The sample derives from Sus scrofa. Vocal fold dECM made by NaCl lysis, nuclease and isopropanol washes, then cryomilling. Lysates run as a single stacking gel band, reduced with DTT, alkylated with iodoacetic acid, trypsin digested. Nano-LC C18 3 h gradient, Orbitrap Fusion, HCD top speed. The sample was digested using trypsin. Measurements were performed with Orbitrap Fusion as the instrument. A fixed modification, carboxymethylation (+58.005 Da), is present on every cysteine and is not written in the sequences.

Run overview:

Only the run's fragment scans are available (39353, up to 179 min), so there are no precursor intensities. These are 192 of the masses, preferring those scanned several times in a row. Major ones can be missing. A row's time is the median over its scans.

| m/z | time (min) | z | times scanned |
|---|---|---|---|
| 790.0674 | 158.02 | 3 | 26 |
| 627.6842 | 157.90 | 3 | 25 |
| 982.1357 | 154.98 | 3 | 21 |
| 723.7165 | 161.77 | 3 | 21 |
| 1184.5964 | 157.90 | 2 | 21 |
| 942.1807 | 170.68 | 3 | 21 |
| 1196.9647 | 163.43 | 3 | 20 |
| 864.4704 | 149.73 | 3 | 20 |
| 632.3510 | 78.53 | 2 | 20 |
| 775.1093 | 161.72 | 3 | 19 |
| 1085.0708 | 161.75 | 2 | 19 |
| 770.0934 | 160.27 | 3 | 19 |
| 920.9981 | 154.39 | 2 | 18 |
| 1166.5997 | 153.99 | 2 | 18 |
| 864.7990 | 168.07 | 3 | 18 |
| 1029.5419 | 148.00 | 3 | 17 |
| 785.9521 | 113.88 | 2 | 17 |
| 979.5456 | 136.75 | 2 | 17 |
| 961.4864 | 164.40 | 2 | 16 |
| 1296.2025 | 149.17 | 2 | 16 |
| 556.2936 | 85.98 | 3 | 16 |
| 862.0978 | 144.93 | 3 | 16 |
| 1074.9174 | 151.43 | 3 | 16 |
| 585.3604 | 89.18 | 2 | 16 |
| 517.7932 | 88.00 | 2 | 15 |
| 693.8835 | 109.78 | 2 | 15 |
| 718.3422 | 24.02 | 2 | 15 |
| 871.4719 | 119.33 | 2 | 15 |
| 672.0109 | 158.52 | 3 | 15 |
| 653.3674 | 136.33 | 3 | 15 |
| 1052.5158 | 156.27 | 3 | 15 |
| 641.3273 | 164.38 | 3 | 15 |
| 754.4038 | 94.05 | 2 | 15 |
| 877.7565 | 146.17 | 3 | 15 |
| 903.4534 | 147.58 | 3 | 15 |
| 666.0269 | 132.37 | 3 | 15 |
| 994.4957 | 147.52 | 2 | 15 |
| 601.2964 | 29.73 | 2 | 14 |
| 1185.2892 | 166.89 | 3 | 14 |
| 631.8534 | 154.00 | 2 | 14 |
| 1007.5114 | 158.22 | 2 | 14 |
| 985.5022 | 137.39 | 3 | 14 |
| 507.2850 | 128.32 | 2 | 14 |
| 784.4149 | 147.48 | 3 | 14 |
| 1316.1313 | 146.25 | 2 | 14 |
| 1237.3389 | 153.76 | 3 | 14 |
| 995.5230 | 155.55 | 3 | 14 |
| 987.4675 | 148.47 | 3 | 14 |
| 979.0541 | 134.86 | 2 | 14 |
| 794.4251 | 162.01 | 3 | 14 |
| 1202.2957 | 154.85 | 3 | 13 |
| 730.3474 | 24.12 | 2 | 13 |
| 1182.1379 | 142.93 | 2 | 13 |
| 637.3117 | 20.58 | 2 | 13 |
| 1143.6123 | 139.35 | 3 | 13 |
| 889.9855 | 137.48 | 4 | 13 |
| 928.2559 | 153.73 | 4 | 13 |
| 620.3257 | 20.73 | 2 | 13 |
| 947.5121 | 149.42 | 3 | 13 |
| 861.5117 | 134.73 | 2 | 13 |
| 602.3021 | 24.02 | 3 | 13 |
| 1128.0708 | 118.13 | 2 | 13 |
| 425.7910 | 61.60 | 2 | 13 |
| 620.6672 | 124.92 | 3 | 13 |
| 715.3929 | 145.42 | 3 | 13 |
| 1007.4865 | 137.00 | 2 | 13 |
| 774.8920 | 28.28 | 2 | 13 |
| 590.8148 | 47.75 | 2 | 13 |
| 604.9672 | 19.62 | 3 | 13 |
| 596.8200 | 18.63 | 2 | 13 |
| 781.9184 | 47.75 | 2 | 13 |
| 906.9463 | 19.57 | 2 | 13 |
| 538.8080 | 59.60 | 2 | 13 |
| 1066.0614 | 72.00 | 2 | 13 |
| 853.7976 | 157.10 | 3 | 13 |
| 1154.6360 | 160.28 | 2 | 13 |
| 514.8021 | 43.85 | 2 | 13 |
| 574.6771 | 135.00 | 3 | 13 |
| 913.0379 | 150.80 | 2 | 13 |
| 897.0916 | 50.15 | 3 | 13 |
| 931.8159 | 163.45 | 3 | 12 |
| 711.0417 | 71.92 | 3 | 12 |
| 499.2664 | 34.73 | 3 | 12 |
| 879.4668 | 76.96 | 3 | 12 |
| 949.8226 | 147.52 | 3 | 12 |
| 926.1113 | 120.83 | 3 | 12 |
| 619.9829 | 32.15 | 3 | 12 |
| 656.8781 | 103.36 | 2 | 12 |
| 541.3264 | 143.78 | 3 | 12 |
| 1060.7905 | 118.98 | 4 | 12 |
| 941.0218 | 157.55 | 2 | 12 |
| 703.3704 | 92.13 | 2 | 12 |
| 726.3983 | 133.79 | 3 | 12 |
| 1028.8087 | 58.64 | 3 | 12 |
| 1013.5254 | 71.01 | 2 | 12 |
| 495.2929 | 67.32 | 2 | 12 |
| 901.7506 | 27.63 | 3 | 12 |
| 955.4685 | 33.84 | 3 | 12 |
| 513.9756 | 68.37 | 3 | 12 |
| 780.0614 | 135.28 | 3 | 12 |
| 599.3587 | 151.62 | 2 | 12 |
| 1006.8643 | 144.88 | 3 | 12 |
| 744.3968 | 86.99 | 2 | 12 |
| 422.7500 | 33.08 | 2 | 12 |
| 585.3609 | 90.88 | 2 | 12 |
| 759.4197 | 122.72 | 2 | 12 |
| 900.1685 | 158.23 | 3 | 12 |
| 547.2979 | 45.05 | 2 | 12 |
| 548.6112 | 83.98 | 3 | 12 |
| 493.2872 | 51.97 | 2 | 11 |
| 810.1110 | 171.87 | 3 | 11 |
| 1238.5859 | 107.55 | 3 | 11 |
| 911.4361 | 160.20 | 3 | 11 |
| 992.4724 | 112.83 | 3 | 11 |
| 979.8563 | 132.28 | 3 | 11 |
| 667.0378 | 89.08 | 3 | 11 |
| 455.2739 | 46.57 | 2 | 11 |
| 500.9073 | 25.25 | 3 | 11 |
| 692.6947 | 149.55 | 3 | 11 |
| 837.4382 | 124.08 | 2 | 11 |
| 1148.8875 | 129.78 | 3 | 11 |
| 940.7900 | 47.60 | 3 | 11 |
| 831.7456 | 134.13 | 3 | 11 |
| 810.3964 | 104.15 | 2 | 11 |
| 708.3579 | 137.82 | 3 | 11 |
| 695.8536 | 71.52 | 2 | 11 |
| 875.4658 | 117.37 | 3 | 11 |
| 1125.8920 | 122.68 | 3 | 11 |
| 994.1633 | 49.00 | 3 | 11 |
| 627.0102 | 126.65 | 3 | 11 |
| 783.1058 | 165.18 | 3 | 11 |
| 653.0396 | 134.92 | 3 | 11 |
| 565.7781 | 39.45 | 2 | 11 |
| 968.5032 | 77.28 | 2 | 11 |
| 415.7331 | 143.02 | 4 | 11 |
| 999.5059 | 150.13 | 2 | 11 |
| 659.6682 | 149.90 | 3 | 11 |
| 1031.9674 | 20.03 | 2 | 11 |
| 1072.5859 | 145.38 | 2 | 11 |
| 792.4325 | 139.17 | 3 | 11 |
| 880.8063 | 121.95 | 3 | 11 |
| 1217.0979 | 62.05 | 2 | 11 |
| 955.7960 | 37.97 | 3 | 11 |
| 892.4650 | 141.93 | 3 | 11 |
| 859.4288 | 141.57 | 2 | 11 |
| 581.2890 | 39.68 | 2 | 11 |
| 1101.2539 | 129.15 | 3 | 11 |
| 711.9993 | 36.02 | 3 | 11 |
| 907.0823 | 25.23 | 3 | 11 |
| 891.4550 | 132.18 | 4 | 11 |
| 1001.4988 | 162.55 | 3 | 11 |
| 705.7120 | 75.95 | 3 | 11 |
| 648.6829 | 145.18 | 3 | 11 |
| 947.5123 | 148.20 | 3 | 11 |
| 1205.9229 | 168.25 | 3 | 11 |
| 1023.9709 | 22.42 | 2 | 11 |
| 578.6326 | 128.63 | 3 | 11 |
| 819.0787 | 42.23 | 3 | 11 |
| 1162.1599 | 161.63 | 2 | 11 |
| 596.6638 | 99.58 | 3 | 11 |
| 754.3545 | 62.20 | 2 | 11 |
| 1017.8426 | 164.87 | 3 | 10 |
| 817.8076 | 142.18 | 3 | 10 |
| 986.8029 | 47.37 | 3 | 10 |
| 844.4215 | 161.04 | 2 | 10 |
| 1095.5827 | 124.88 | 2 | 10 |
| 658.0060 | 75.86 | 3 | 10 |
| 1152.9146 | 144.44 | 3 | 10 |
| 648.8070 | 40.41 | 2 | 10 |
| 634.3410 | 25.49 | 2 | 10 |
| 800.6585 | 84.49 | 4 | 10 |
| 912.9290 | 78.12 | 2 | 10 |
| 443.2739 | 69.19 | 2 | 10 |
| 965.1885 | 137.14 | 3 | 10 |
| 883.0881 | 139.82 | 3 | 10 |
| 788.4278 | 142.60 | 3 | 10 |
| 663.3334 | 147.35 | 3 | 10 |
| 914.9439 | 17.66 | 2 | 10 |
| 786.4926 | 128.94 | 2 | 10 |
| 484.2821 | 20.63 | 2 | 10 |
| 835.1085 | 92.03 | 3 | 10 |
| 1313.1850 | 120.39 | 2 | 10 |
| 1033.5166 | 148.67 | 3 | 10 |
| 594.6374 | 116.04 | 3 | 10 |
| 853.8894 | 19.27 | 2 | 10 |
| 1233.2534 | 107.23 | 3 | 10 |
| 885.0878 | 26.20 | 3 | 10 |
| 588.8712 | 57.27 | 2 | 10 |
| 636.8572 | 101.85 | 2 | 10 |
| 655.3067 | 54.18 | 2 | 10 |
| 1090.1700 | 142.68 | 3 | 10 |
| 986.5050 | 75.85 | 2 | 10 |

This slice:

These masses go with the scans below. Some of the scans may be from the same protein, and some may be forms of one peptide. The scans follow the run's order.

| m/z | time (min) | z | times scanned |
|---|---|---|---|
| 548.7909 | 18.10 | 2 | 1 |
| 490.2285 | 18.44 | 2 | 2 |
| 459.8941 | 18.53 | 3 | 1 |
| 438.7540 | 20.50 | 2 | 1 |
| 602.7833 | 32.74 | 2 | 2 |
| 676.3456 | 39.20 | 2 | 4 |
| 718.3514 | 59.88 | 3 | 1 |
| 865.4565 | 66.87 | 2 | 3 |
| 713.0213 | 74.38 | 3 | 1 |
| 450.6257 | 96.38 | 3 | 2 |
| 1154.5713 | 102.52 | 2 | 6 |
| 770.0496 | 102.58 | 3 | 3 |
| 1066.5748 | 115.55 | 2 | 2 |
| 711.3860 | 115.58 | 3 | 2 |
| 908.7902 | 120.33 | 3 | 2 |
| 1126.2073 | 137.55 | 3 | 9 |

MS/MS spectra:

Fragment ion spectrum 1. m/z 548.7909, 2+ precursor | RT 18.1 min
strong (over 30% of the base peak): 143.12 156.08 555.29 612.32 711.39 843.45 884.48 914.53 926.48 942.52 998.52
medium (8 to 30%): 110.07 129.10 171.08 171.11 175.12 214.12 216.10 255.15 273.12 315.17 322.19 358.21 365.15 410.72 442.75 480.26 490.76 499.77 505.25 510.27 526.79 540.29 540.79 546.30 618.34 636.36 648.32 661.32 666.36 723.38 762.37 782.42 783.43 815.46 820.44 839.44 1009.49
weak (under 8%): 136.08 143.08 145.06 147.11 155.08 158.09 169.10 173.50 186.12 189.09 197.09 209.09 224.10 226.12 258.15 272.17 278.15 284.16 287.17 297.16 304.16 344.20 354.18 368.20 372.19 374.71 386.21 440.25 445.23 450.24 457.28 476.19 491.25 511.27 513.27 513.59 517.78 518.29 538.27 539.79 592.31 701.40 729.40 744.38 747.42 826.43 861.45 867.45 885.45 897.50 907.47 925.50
Putative IDs:
- GISGAVGP(+15.99)P(+15.99)GPR	fair, 70%
- another sequence or form	speculative, 30%
From: Collagen alpha-1(XII) chain (COL12A1, A0A8D1QHX8), if the peptide is right
Fragment matches: 175.12 y1; 272.17 y2; 555.29 y5; 612.32 y6; 711.39 y7; 782.42 y8; 839.44 y9; 926.48 y10; 171.11 b2; 258.15 b3; 315.17 b4; 386.21 b5; 158.09 y1-NH3; 255.15 y2-NH3; 538.27 y5-NH3; 297.16 b4-H2O; 368.20 b5-H2O; 143.12 a2; 287.17 a4; 358.21 a5; 539.79 parent-H2O 2+; 216.10 internal SGA

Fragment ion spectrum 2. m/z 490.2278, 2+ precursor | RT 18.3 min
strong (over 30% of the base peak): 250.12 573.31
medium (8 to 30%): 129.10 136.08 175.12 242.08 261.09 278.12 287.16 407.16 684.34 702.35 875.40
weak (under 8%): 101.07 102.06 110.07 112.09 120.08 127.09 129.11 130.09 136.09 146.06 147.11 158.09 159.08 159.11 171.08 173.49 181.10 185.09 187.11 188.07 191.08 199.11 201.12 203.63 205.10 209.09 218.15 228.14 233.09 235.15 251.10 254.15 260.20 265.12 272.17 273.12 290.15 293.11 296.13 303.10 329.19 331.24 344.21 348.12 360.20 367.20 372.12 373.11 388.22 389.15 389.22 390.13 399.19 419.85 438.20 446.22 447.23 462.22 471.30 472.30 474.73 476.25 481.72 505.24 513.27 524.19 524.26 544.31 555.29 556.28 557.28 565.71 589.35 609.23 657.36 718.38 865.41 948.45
Putative IDs:
- NYEPSVDR	firm, 99%
From: Protein-glutamine gamma-glutamyltransferase 2 (TGM2, A0A8D1U9A1)
Fragment matches: 175.12 y1; 290.15 y2; 389.22 y3; 476.25 y4; 573.31 y5; 287.16 y5 2+; 702.35 y6; 865.41 y7; 278.12 b2; 407.16 b3; 158.09 y1-NH3; 273.12 y2-NH3; 555.29 y5-H2O; 556.28 y5-NH3; 684.34 y6-H2O; 261.09 b2-NH3; 389.15 b3-H2O; 390.13 b3-NH3; 250.12 a2; 481.72 parent-NH3 2+; 159.11 internal SV-CO; 185.09 internal PS; 187.11 internal SV; 265.12 internal YE-CO; 293.11 internal YE; 399.19 internal PSVD; 102.06 E immonium; 112.09 R-NH3 immonium; 129.11 R immonium; 136.08 Y immonium

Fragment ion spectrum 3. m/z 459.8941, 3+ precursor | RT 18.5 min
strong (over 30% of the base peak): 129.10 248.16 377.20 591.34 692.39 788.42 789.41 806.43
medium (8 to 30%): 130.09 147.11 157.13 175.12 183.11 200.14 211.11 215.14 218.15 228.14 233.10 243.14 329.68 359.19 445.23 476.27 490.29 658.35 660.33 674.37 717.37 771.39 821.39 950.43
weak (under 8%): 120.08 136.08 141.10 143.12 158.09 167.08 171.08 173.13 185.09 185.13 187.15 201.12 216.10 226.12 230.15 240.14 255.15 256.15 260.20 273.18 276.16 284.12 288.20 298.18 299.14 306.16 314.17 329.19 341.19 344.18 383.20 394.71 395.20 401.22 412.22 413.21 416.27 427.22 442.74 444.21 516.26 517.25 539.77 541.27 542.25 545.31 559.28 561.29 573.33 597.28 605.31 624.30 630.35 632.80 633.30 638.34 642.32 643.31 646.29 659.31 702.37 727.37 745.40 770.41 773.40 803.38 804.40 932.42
Putative IDs:
- LADKEESEVAMR	good, 90%
From: Protein-glutamine gamma-glutamyltransferase 2 (TGM2, A0A8D1U9A1)
Fragment matches: 175.12 y1; 306.16 y2; 377.20 y3; 476.27 y4; 605.31 y5; 821.39 y7; 950.43 y8; 539.77 y9 2+; 597.28 y10 2+; 632.80 y11 2+; 185.13 b2; 158.09 y1-NH3; 803.38 y7-H2O; 932.42 y8-H2O; 157.13 a2; 633.30 y11 2+ isotope

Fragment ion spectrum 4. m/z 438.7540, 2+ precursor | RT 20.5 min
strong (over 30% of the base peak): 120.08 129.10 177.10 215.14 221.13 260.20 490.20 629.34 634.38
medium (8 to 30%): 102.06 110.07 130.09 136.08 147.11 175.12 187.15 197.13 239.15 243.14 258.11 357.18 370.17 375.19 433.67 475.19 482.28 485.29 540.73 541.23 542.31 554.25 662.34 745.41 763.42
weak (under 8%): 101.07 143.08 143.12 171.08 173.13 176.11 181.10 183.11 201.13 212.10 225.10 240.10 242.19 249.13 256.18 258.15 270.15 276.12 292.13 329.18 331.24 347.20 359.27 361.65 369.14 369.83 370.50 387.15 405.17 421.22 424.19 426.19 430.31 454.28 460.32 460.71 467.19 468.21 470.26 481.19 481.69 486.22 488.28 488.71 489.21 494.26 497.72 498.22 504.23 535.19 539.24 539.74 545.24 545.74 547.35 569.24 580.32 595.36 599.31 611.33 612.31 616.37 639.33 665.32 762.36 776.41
Putative IDs:
- LESSTVLK	firm, 99%
From: Collagen alpha-1(XII) chain (COL12A1, A0A8D1QHX8)
Fragment matches: 147.11 y1; 260.20 y2; 359.27 y3; 460.32 y4; 547.35 y5; 634.38 y6; 763.42 y7; 243.14 b2; 129.10 y1-H2O; 130.09 y1-NH3; 242.19 y2-H2O; 616.37 y6-H2O; 745.41 y7-H2O; 215.14 a2; 258.11 internal SST-H2O; 276.12 internal SST; 375.19 internal SSTV; 405.17 internal ESST; 102.06 E immonium

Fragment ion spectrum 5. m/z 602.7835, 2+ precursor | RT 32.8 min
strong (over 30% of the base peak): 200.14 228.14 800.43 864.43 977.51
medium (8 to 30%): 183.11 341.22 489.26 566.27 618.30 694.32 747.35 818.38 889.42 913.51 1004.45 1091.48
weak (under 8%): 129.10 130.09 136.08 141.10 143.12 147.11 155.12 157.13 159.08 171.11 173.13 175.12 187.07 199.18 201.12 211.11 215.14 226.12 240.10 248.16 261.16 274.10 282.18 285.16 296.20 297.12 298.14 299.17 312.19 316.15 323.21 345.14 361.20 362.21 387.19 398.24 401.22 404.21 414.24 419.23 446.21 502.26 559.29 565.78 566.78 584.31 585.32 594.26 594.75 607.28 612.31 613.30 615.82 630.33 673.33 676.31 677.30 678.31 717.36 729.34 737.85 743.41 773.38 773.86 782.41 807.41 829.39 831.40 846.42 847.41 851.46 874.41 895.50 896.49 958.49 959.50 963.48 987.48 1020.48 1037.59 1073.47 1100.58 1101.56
Putative IDs:
- LSDAAEEGAWR	firm, 99%
From: Protein-glutamine gamma-glutamyltransferase 2 (TGM2, A0A8D1U9A1)
Fragment matches: 175.12 y1; 361.20 y2; 489.26 y4; 618.30 y5; 747.35 y6; 818.38 y7; 889.42 y8; 1004.45 y9; 1091.48 y10; 201.12 b2; 316.15 b3; 387.19 b4; 729.34 y6-H2O; 1073.47 y10-H2O; 183.11 b2-H2O; 298.14 b3-H2O; 173.13 a2; 274.10 internal SDA; 345.14 internal SDAA
Probable co-eluting peptide: NIIGLQM(+15.99)GTNK (2+), giving 147.11 y1; 228.14 b2; 261.16 y2; 341.22 b3; 362.21 y3; 398.24 b4; 419.23 y4; 566.27 y5; 694.32 y6; 807.41 y7; 864.43 y8; 977.51 y9

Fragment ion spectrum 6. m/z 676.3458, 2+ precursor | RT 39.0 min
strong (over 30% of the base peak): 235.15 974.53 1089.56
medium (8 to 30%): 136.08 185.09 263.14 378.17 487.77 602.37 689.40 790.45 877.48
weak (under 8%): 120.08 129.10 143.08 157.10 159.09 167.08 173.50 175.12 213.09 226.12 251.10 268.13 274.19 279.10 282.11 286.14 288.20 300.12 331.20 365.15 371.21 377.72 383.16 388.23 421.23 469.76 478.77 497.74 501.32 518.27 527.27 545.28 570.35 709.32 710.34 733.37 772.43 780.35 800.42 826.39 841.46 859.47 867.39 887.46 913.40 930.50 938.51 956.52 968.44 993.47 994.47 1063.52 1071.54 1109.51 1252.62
Putative IDs:
- VYDPSTSTLNVR	firm, 99%
From: Collagen alpha-1(XII) chain (COL12A1, A0A8D1QHX8)
Fragment matches: 175.12 y1; 274.19 y2; 388.23 y3; 501.32 y4; 602.37 y5; 689.40 y6; 790.45 y7; 877.48 y8; 974.53 y9; 487.77 y9 2+; 1089.56 y10; 545.28 y10 2+; 1252.62 y11; 263.14 b2; 378.17 b3; 371.21 y3-NH3; 772.43 y7-H2O; 859.47 y8-H2O; 956.52 y9-H2O; 478.77 y9-H2O 2+; 1071.54 y10-H2O; 235.15 a2; 157.10 internal PS-CO; 167.08 internal PS-H2O; 185.09 internal PS; 213.09 internal DP; 251.10 internal YD-CO; 268.13 internal PST-H2O; 279.10 internal YD; 282.11 internal DPS-H2O; 286.14 internal PST; 300.12 internal DPS; 136.08 Y immonium

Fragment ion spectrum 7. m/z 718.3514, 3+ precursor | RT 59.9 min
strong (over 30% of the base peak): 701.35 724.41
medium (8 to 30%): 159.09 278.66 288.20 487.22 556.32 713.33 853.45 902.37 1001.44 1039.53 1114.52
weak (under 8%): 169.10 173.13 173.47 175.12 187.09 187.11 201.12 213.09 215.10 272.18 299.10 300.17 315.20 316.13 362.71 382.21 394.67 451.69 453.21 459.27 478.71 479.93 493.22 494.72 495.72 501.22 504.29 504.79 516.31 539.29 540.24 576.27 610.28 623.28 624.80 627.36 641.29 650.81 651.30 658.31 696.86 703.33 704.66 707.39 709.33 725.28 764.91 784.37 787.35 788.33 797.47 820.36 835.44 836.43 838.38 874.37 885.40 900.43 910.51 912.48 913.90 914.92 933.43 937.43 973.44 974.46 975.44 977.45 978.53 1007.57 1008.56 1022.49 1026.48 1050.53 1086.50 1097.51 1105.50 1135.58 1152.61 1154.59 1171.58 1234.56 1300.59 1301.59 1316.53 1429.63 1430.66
Putative IDs:
- DVTHSTM(+15.99)NVLWEPAPGQVR	firm, 99%
From: Collagen alpha-1(XII) chain (COL12A1, A0A8D1QHX8)
Fragment matches: 175.12 y1; 459.27 y4; 556.32 y5; 278.66 y5 2+; 627.36 y6; 724.41 y7; 362.71 y7 2+; 853.45 y8; 1039.53 y9; 1152.61 y10; 215.10 b2; 453.21 b4; 540.24 b5; 641.29 b6; 788.33 b7; 394.67 b7 2+; 902.37 b8; 451.69 b8 2+; 1001.44 b9; 501.22 b9 2+; 1114.52 b10; 1300.59 b11; 650.81 b11 2+; 1429.63 b12; 539.29 y5-NH3; 707.39 y7-NH3; 835.44 y8-H2O; 836.43 y8-NH3; 1135.58 y10-NH3; 623.28 b6-H2O; 937.43 b9-CH4SO; 1050.53 b10-CH4SO; 187.11 a2; 874.37 a8; 973.44 a9; 169.10 internal PA; 173.13 internal VT-CO; 201.12 internal VT; 272.18 internal LW-CO; 300.17 internal LW; 316.13 internal WE; 382.21 internal PGQV; 159.09 W immonium; 651.30 b11 2+ isotope; 1301.59 b11 isotope

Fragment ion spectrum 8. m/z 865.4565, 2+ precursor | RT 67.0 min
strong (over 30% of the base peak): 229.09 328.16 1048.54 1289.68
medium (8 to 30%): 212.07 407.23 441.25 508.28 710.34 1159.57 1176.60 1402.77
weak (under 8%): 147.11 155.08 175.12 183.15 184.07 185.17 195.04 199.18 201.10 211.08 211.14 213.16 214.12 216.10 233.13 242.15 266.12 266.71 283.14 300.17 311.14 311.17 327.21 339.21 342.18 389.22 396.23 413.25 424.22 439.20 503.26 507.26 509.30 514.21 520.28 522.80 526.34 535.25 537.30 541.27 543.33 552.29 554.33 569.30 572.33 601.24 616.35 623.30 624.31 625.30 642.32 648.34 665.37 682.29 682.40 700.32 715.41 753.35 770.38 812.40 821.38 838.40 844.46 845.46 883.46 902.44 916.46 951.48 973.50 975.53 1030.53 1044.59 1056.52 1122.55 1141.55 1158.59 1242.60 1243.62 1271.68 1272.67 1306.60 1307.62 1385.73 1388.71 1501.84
Putative IDs:
- NNVILQPLQSDTPYK	firm, 99%
From: Collagen alpha-1(XII) chain (COL12A1, A0A8D1QHX8)
Fragment matches: 147.11 y1; 407.23 y3; 508.28 y4; 623.30 y5; 710.34 y6; 838.40 y7; 951.48 y8; 1048.54 y9; 1176.60 y10; 1289.68 y11; 1402.77 y12; 1501.84 y13; 229.09 b2; 328.16 b3; 441.25 b4; 554.33 b5; 682.40 b6; 389.22 y3-H2O; 821.38 y7-NH3; 1030.53 y9-H2O; 1158.59 y10-H2O; 1159.57 y10-NH3; 1271.68 y11-H2O; 1272.67 y11-NH3; 1385.73 y12-NH3; 211.08 b2-H2O; 212.07 b2-NH3; 311.14 b3-NH3; 424.22 b4-NH3; 537.30 b5-NH3; 665.37 b6-NH3; 201.10 a2; 300.17 a3; 413.25 a4; 526.34 a5; 183.15 internal PL-CO; 185.17 internal VI-CO; 211.14 internal PL; 213.16 internal VI; 214.12 internal NV; 216.10 internal QS; 242.15 internal LQ; 327.21 internal NVI; 339.21 internal LQP; 541.27 internal PLQSD; 642.32 internal PLQSDT

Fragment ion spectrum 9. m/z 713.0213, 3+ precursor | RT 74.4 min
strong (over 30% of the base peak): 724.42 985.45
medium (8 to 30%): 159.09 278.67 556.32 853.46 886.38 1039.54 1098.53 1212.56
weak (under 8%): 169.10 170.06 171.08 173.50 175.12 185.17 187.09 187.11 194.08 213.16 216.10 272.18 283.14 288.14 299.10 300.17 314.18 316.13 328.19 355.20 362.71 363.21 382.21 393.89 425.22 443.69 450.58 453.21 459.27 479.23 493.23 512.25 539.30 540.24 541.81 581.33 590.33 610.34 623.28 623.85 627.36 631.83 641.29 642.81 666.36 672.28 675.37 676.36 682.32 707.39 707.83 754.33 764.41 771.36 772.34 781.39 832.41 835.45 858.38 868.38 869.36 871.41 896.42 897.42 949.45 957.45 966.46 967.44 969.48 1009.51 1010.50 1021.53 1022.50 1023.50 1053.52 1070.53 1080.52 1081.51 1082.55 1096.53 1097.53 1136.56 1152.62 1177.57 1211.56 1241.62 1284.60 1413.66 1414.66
Compared with scan 7, the neutral mass is about 15.99 Da lighter. The peaks in common include that scan's y5, y5 2+, y6, y7, y7 2+, y8, y9 and y10. Shifted by that mass, divided by the ion's charge: that scan's b7 to 772.34, b8 to 886.38, b8 2+ to 443.69, b9 to 985.45, b9 2+ to 493.23.
Putative IDs:
- DVTHSTMNVLWEPAPGQVR	firm, 99%
From: Collagen alpha-1(XII) chain (COL12A1, A0A8D1QHX8)
Fragment matches: 175.12 y1; 459.27 y4; 556.32 y5; 278.67 y5 2+; 627.36 y6; 314.18 y6 2+; 724.42 y7; 362.71 y7 2+; 853.46 y8; 1039.54 y9; 1152.62 y10; 453.21 b4; 540.24 b5; 641.29 b6; 772.34 b7; 886.38 b8; 443.69 b8 2+; 985.45 b9; 493.23 b9 2+; 1098.53 b10; 1284.60 b11; 642.81 b11 2+; 1413.66 b12; 539.30 y5-NH3; 610.34 y6-NH3; 707.39 y7-NH3; 835.45 y8-H2O; 1021.53 y9-H2O; 623.28 b6-H2O; 754.33 b7-H2O; 967.44 b9-H2O; 1080.52 b10-H2O; 1081.51 b10-NH3; 187.11 a2; 425.22 a4; 512.25 a5; 858.38 a8; 957.45 a9; 169.10 internal PA; 185.17 internal VL-CO; 213.16 internal VL; 272.18 internal LW-CO; 283.14 internal PGQ; 288.14 internal WE-CO; 300.17 internal LW; 316.13 internal WE; 382.21 internal PGQV; 159.09 W immonium; 1414.66 b12 isotope

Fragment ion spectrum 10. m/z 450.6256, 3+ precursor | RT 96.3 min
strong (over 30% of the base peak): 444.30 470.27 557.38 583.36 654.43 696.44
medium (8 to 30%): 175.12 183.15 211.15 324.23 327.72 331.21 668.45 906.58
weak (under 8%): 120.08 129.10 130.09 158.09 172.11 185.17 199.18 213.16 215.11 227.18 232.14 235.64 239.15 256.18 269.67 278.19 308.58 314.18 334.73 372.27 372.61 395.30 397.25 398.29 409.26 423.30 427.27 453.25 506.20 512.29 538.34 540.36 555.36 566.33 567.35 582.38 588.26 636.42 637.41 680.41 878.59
Putative IDs:
- VRVDLLPLLVGR	firm, 99%
From: Protein-glutamine gamma-glutamyltransferase 2 (TGM2, A0A8D1U9A1)
Fragment matches: 175.12 y1; 232.14 y2; 331.21 y3; 444.30 y4; 557.38 y5; 654.43 y6; 327.72 y6 2+; 256.18 b2; 470.27 b4; 235.64 b4 2+; 583.36 b5; 696.44 b6; 397.25 b7 2+; 906.58 b8; 158.09 y1-NH3; 215.11 y2-NH3; 314.18 y3-NH3; 427.27 y4-NH3; 540.36 y5-NH3; 637.41 y6-NH3; 239.15 b2-NH3; 120.08 b2-NH3 2+; 453.25 b4-NH3; 566.33 b5-NH3; 555.36 a5; 668.45 a6; 878.59 a8; 183.15 internal LP-CO; 185.17 internal LV-CO; 199.18 internal LL-CO; 211.15 internal LP; 213.16 internal LV; 227.18 internal LL; 324.23 internal LLP; 423.30 internal PLLV

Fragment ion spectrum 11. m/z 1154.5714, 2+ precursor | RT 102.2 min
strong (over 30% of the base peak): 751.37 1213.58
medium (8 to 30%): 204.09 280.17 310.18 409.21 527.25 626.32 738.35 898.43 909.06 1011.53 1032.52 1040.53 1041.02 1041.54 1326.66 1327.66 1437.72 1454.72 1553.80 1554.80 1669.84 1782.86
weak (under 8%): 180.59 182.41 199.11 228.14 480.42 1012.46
Putative IDs:
- VEPTVNDVQLSDLFPNTEYK	firm, 99%
From: Collagen alpha-1(XII) chain (COL12A1, A0A8D1QHX8)
Fragment matches: 310.18 y2; 751.37 y6; 898.43 y7; 1011.53 y8; 1213.58 y10; 1326.66 y11; 1454.72 y12; 1553.80 y13; 1782.86 y15; 409.21 b4-H2O; 199.11 internal PT; 527.25 internal PTVND; 1327.66 y11 isotope; 1554.80 y13 isotope

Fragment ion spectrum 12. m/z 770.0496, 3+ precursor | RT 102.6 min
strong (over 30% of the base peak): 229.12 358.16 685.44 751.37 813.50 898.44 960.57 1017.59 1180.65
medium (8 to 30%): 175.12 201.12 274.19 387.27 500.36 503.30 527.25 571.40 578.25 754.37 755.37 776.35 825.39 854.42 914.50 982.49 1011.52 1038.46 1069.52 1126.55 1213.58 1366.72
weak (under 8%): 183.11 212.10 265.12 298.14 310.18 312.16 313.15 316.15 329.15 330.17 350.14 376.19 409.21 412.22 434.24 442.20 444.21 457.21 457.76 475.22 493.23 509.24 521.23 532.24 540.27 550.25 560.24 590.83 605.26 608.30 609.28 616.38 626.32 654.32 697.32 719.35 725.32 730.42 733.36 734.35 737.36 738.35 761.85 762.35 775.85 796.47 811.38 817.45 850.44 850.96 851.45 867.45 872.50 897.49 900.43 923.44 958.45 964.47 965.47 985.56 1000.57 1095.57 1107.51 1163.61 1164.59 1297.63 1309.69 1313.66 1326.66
The same neutral mass as scan 11, in a different charge state and at about the same time. Recurring here: scan 11's y2, y6, y7, y8, y10 and y11.
Putative IDs:
- VEPTVNDVQLSDLFPNTEYK	firm, 98%
From: Collagen alpha-1(XII) chain (COL12A1, A0A8D1QHX8)
Fragment matches: 310.18 y2; 540.27 y4; 654.32 y5; 751.37 y6; 376.19 y6 2+; 898.44 y7; 1011.52 y8; 1126.55 y9; 1213.58 y10; 1326.66 y11; 229.12 b2; 755.37 b7; 854.42 b8; 982.49 b9; 1095.57 b10; 1297.63 b12; 733.36 y6-H2O; 734.35 y6-NH3; 719.35 y12-NH3 2+; 409.21 b4-H2O; 737.36 b7-H2O; 964.47 b9-H2O; 965.47 b9-NH3; 1164.59 b11-H2O; 201.12 a2; 298.14 internal LSD-H2O; 313.15 internal PNT; 316.15 internal LSD; 329.15 internal VND; 412.22 internal PTVN; 442.20 internal PNTE; 444.21 internal QLSD; 457.21 internal NDVQ; 527.25 internal PTVND; 605.26 internal PNTEY; 626.32 internal PTVNDV

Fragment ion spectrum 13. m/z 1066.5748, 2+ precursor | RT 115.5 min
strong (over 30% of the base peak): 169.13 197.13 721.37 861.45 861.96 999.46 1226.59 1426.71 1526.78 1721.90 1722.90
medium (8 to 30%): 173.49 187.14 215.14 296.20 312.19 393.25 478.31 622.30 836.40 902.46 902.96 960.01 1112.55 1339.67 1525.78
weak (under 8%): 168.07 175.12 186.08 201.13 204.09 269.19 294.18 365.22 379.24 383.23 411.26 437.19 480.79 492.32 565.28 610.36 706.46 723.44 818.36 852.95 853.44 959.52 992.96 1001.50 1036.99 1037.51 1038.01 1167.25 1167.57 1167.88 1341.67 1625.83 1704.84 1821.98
Putative IDs:
- TLPVPVVSLNIYDVGSTAMR	firm, 99%
From: Collagen alpha-1(XII) chain (COL12A1, A0A8D1QHX8)
Fragment matches: 175.12 y1; 565.28 y5; 622.30 y6; 721.37 y7; 836.40 y8; 999.46 y9; 1112.55 y10; 1226.59 y11; 1339.67 y12; 1426.71 y13; 1525.78 y14; 1721.90 y16; 861.45 y16 2+; 959.52 y18 2+; 215.14 b2; 312.19 b3; 411.26 b4; 706.46 b7; 197.13 b2-H2O; 294.18 b3-H2O; 393.25 b4-H2O; 187.14 a2; 201.13 internal SL; 296.20 internal VPV; 492.32 internal PVPVV; 610.36 internal PVVSLN; 861.96 y16 2+ isotope; 960.01 y18 2+ isotope; 1526.78 y14 isotope; 1722.90 y16 isotope

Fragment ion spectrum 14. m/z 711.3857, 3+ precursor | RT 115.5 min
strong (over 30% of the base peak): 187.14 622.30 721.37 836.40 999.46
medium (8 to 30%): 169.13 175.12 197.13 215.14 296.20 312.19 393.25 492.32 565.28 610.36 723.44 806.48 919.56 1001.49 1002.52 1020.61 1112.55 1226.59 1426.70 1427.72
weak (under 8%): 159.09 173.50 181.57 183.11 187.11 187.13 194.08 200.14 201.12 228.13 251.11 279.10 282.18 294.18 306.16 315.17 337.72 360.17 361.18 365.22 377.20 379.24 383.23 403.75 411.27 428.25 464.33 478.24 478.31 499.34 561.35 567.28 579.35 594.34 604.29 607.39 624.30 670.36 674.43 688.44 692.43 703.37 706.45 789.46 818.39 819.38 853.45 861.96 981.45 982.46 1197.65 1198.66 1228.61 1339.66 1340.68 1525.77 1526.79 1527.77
Same neutral mass as scan 13, at another charge and at about the same time. The peaks in common include scan 13's y7, y8, y9, y10, y11, y12, y13 and y14.
Putative IDs:
- TLPVPVVSLNIYDVGSTAMR	firm, 99%
From: Collagen alpha-1(XII) chain (COL12A1, A0A8D1QHX8)
Fragment matches: 175.12 y1; 306.16 y2; 377.20 y3; 478.24 y4; 565.28 y5; 622.30 y6; 721.37 y7; 361.18 y7 2+; 836.40 y8; 999.46 y9; 1112.55 y10; 1226.59 y11; 1339.66 y12; 1426.70 y13; 1525.77 y14; 215.14 b2; 312.19 b3; 411.27 b4; 607.39 b6; 706.45 b7; 1020.61 b10; 360.17 y3-NH3; 604.29 y6-H2O; 703.37 y7-H2O; 818.39 y8-H2O; 819.38 y8-NH3; 981.45 y9-H2O; 197.13 b2-H2O; 294.18 b3-H2O; 393.25 b4-H2O; 688.44 b7-H2O; 187.14 a2; 183.11 internal SL-H2O; 187.11 internal VS; 200.14 internal LN-CO; 201.12 internal SL; 228.13 internal LN; 251.11 internal YD-CO; 279.10 internal YD; 296.20 internal VPV; 315.17 internal SLN; 383.23 internal PVVS; 428.25 internal SLNI; 492.32 internal PVPVV; 579.35 internal PVPVVS; 610.36 internal PVVSLN; 982.46 y9-H2O isotope; 1526.79 y14 isotope

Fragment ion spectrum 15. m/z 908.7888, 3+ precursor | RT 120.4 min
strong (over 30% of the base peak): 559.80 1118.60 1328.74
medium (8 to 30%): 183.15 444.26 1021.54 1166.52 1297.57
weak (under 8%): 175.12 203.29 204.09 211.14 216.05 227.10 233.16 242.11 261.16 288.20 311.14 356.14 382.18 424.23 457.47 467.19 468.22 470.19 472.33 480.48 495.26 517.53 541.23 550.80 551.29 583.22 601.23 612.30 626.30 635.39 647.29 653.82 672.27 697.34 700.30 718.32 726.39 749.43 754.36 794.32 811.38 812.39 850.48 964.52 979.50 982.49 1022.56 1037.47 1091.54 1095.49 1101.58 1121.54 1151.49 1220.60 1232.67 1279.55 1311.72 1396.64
Putative IDs:
- LFYAMAGGPEEMVPIPGNTNYAILR	firm, 99%
From: Collagen alpha-1(XII) chain (COL12A1, A0A8D1QHX8)
Fragment matches: 175.12 y1; 288.20 y2; 472.33 y4; 635.39 y5; 749.43 y6; 850.48 y7; 964.52 y8; 1021.54 y9; 1118.60 y10; 559.80 y10 2+; 1328.74 y12; 261.16 b2; 424.23 b3; 495.26 b4; 626.30 b5; 697.34 b6; 754.36 b7; 811.38 b8; 1037.47 b10; 1166.52 b11; 1297.57 b12; 1396.64 b13; 1101.58 y10-NH3; 550.80 y10-H2O 2+; 551.29 y10-NH3 2+; 1311.72 y12-NH3; 1279.55 b12-H2O; 233.16 a2; 183.15 internal PI-CO; 211.14 internal PI; 227.10 internal PE; 356.14 internal PEE; 382.18 internal FYA; 812.39 b8 isotope

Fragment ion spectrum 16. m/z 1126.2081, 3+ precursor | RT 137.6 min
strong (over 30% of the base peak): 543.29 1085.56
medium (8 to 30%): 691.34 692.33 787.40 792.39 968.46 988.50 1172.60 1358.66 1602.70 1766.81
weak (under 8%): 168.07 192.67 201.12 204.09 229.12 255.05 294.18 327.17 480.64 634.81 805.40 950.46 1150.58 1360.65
Putative IDs:
- DLFSQTLYTVSVSAVYDEGESPPVTAQDTTR	good, 90%
From: Collagen alpha-1(XII) chain (COL12A1, A0A8D1QHX8)
Fragment matches: 691.34 y6; 792.39 y7; 988.50 y9; 1085.56 y10; 543.29 y10 2+; 1172.60 y11; 1358.66 y13; 1602.70 y15; 229.12 b2; 692.33 b6; 805.40 b7; 968.46 b8; 787.40 b7-H2O; 950.46 b8-H2O; 1150.58 b10-H2O; 201.12 a2; 294.18 internal PPV

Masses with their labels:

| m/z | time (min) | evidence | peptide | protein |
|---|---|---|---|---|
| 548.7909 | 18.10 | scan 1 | GISGAVGP(+15.99)P(+15.99)GPR (uncertain) | COL12A1, if the peptide is right |
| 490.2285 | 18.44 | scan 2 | NYEPSVDR | TGM2 |
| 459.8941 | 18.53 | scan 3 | LADKEESEVAMR | TGM2 |
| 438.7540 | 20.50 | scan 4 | LESSTVLK | COL12A1 |
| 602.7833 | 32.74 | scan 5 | LSDAAEEGAWR | TGM2 |
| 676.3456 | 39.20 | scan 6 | VYDPSTSTLNVR | COL12A1 |
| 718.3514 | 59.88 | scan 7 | DVTHSTM(+15.99)NVLWEPAPGQVR | COL12A1 |
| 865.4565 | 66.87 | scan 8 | NNVILQPLQSDTPYK | COL12A1 |
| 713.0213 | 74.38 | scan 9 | DVTHSTMNVLWEPAPGQVR | COL12A1 |
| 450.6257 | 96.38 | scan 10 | VRVDLLPLLVGR | TGM2 |
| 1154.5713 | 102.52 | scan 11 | VEPTVNDVQLSDLFPNTEYK | COL12A1 |
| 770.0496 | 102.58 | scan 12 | VEPTVNDVQLSDLFPNTEYK | COL12A1 |
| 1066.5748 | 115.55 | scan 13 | TLPVPVVSLNIYDVGSTAMR | COL12A1 |
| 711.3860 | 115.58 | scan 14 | TLPVPVVSLNIYDVGSTAMR | COL12A1 |
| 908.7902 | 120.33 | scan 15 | LFYAMAGGPEEMVPIPGNTNYAILR | COL12A1 |
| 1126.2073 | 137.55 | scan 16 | DLFSQTLYTVSVSAVYDEGESPPVTAQDTTR | COL12A1 |

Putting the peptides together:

- Scans 2, 3, 5 and 10: 4 peptides of Protein-glutamine gamma-glutamyltransferase 2 (TGM2, A0A8D1U9A1). These scans cover residues 49-56, 79-89, 465-476 and 650-661 of its 687 residues.
- Scans 4, 6, 7, 8, 9, 11, 12, 13, 14, 15 and 16: 8 peptides of Collagen alpha-1(XII) chain (COL12A1, A0A8D1QHX8). These scans cover residues 1436-1443, 1473-1492, 1524-1543, 1577-1595, 1624-1654, 1855-1866, 1879-1903 and 2080-2094 of its 3065 residues. Scan 1 may belong here too.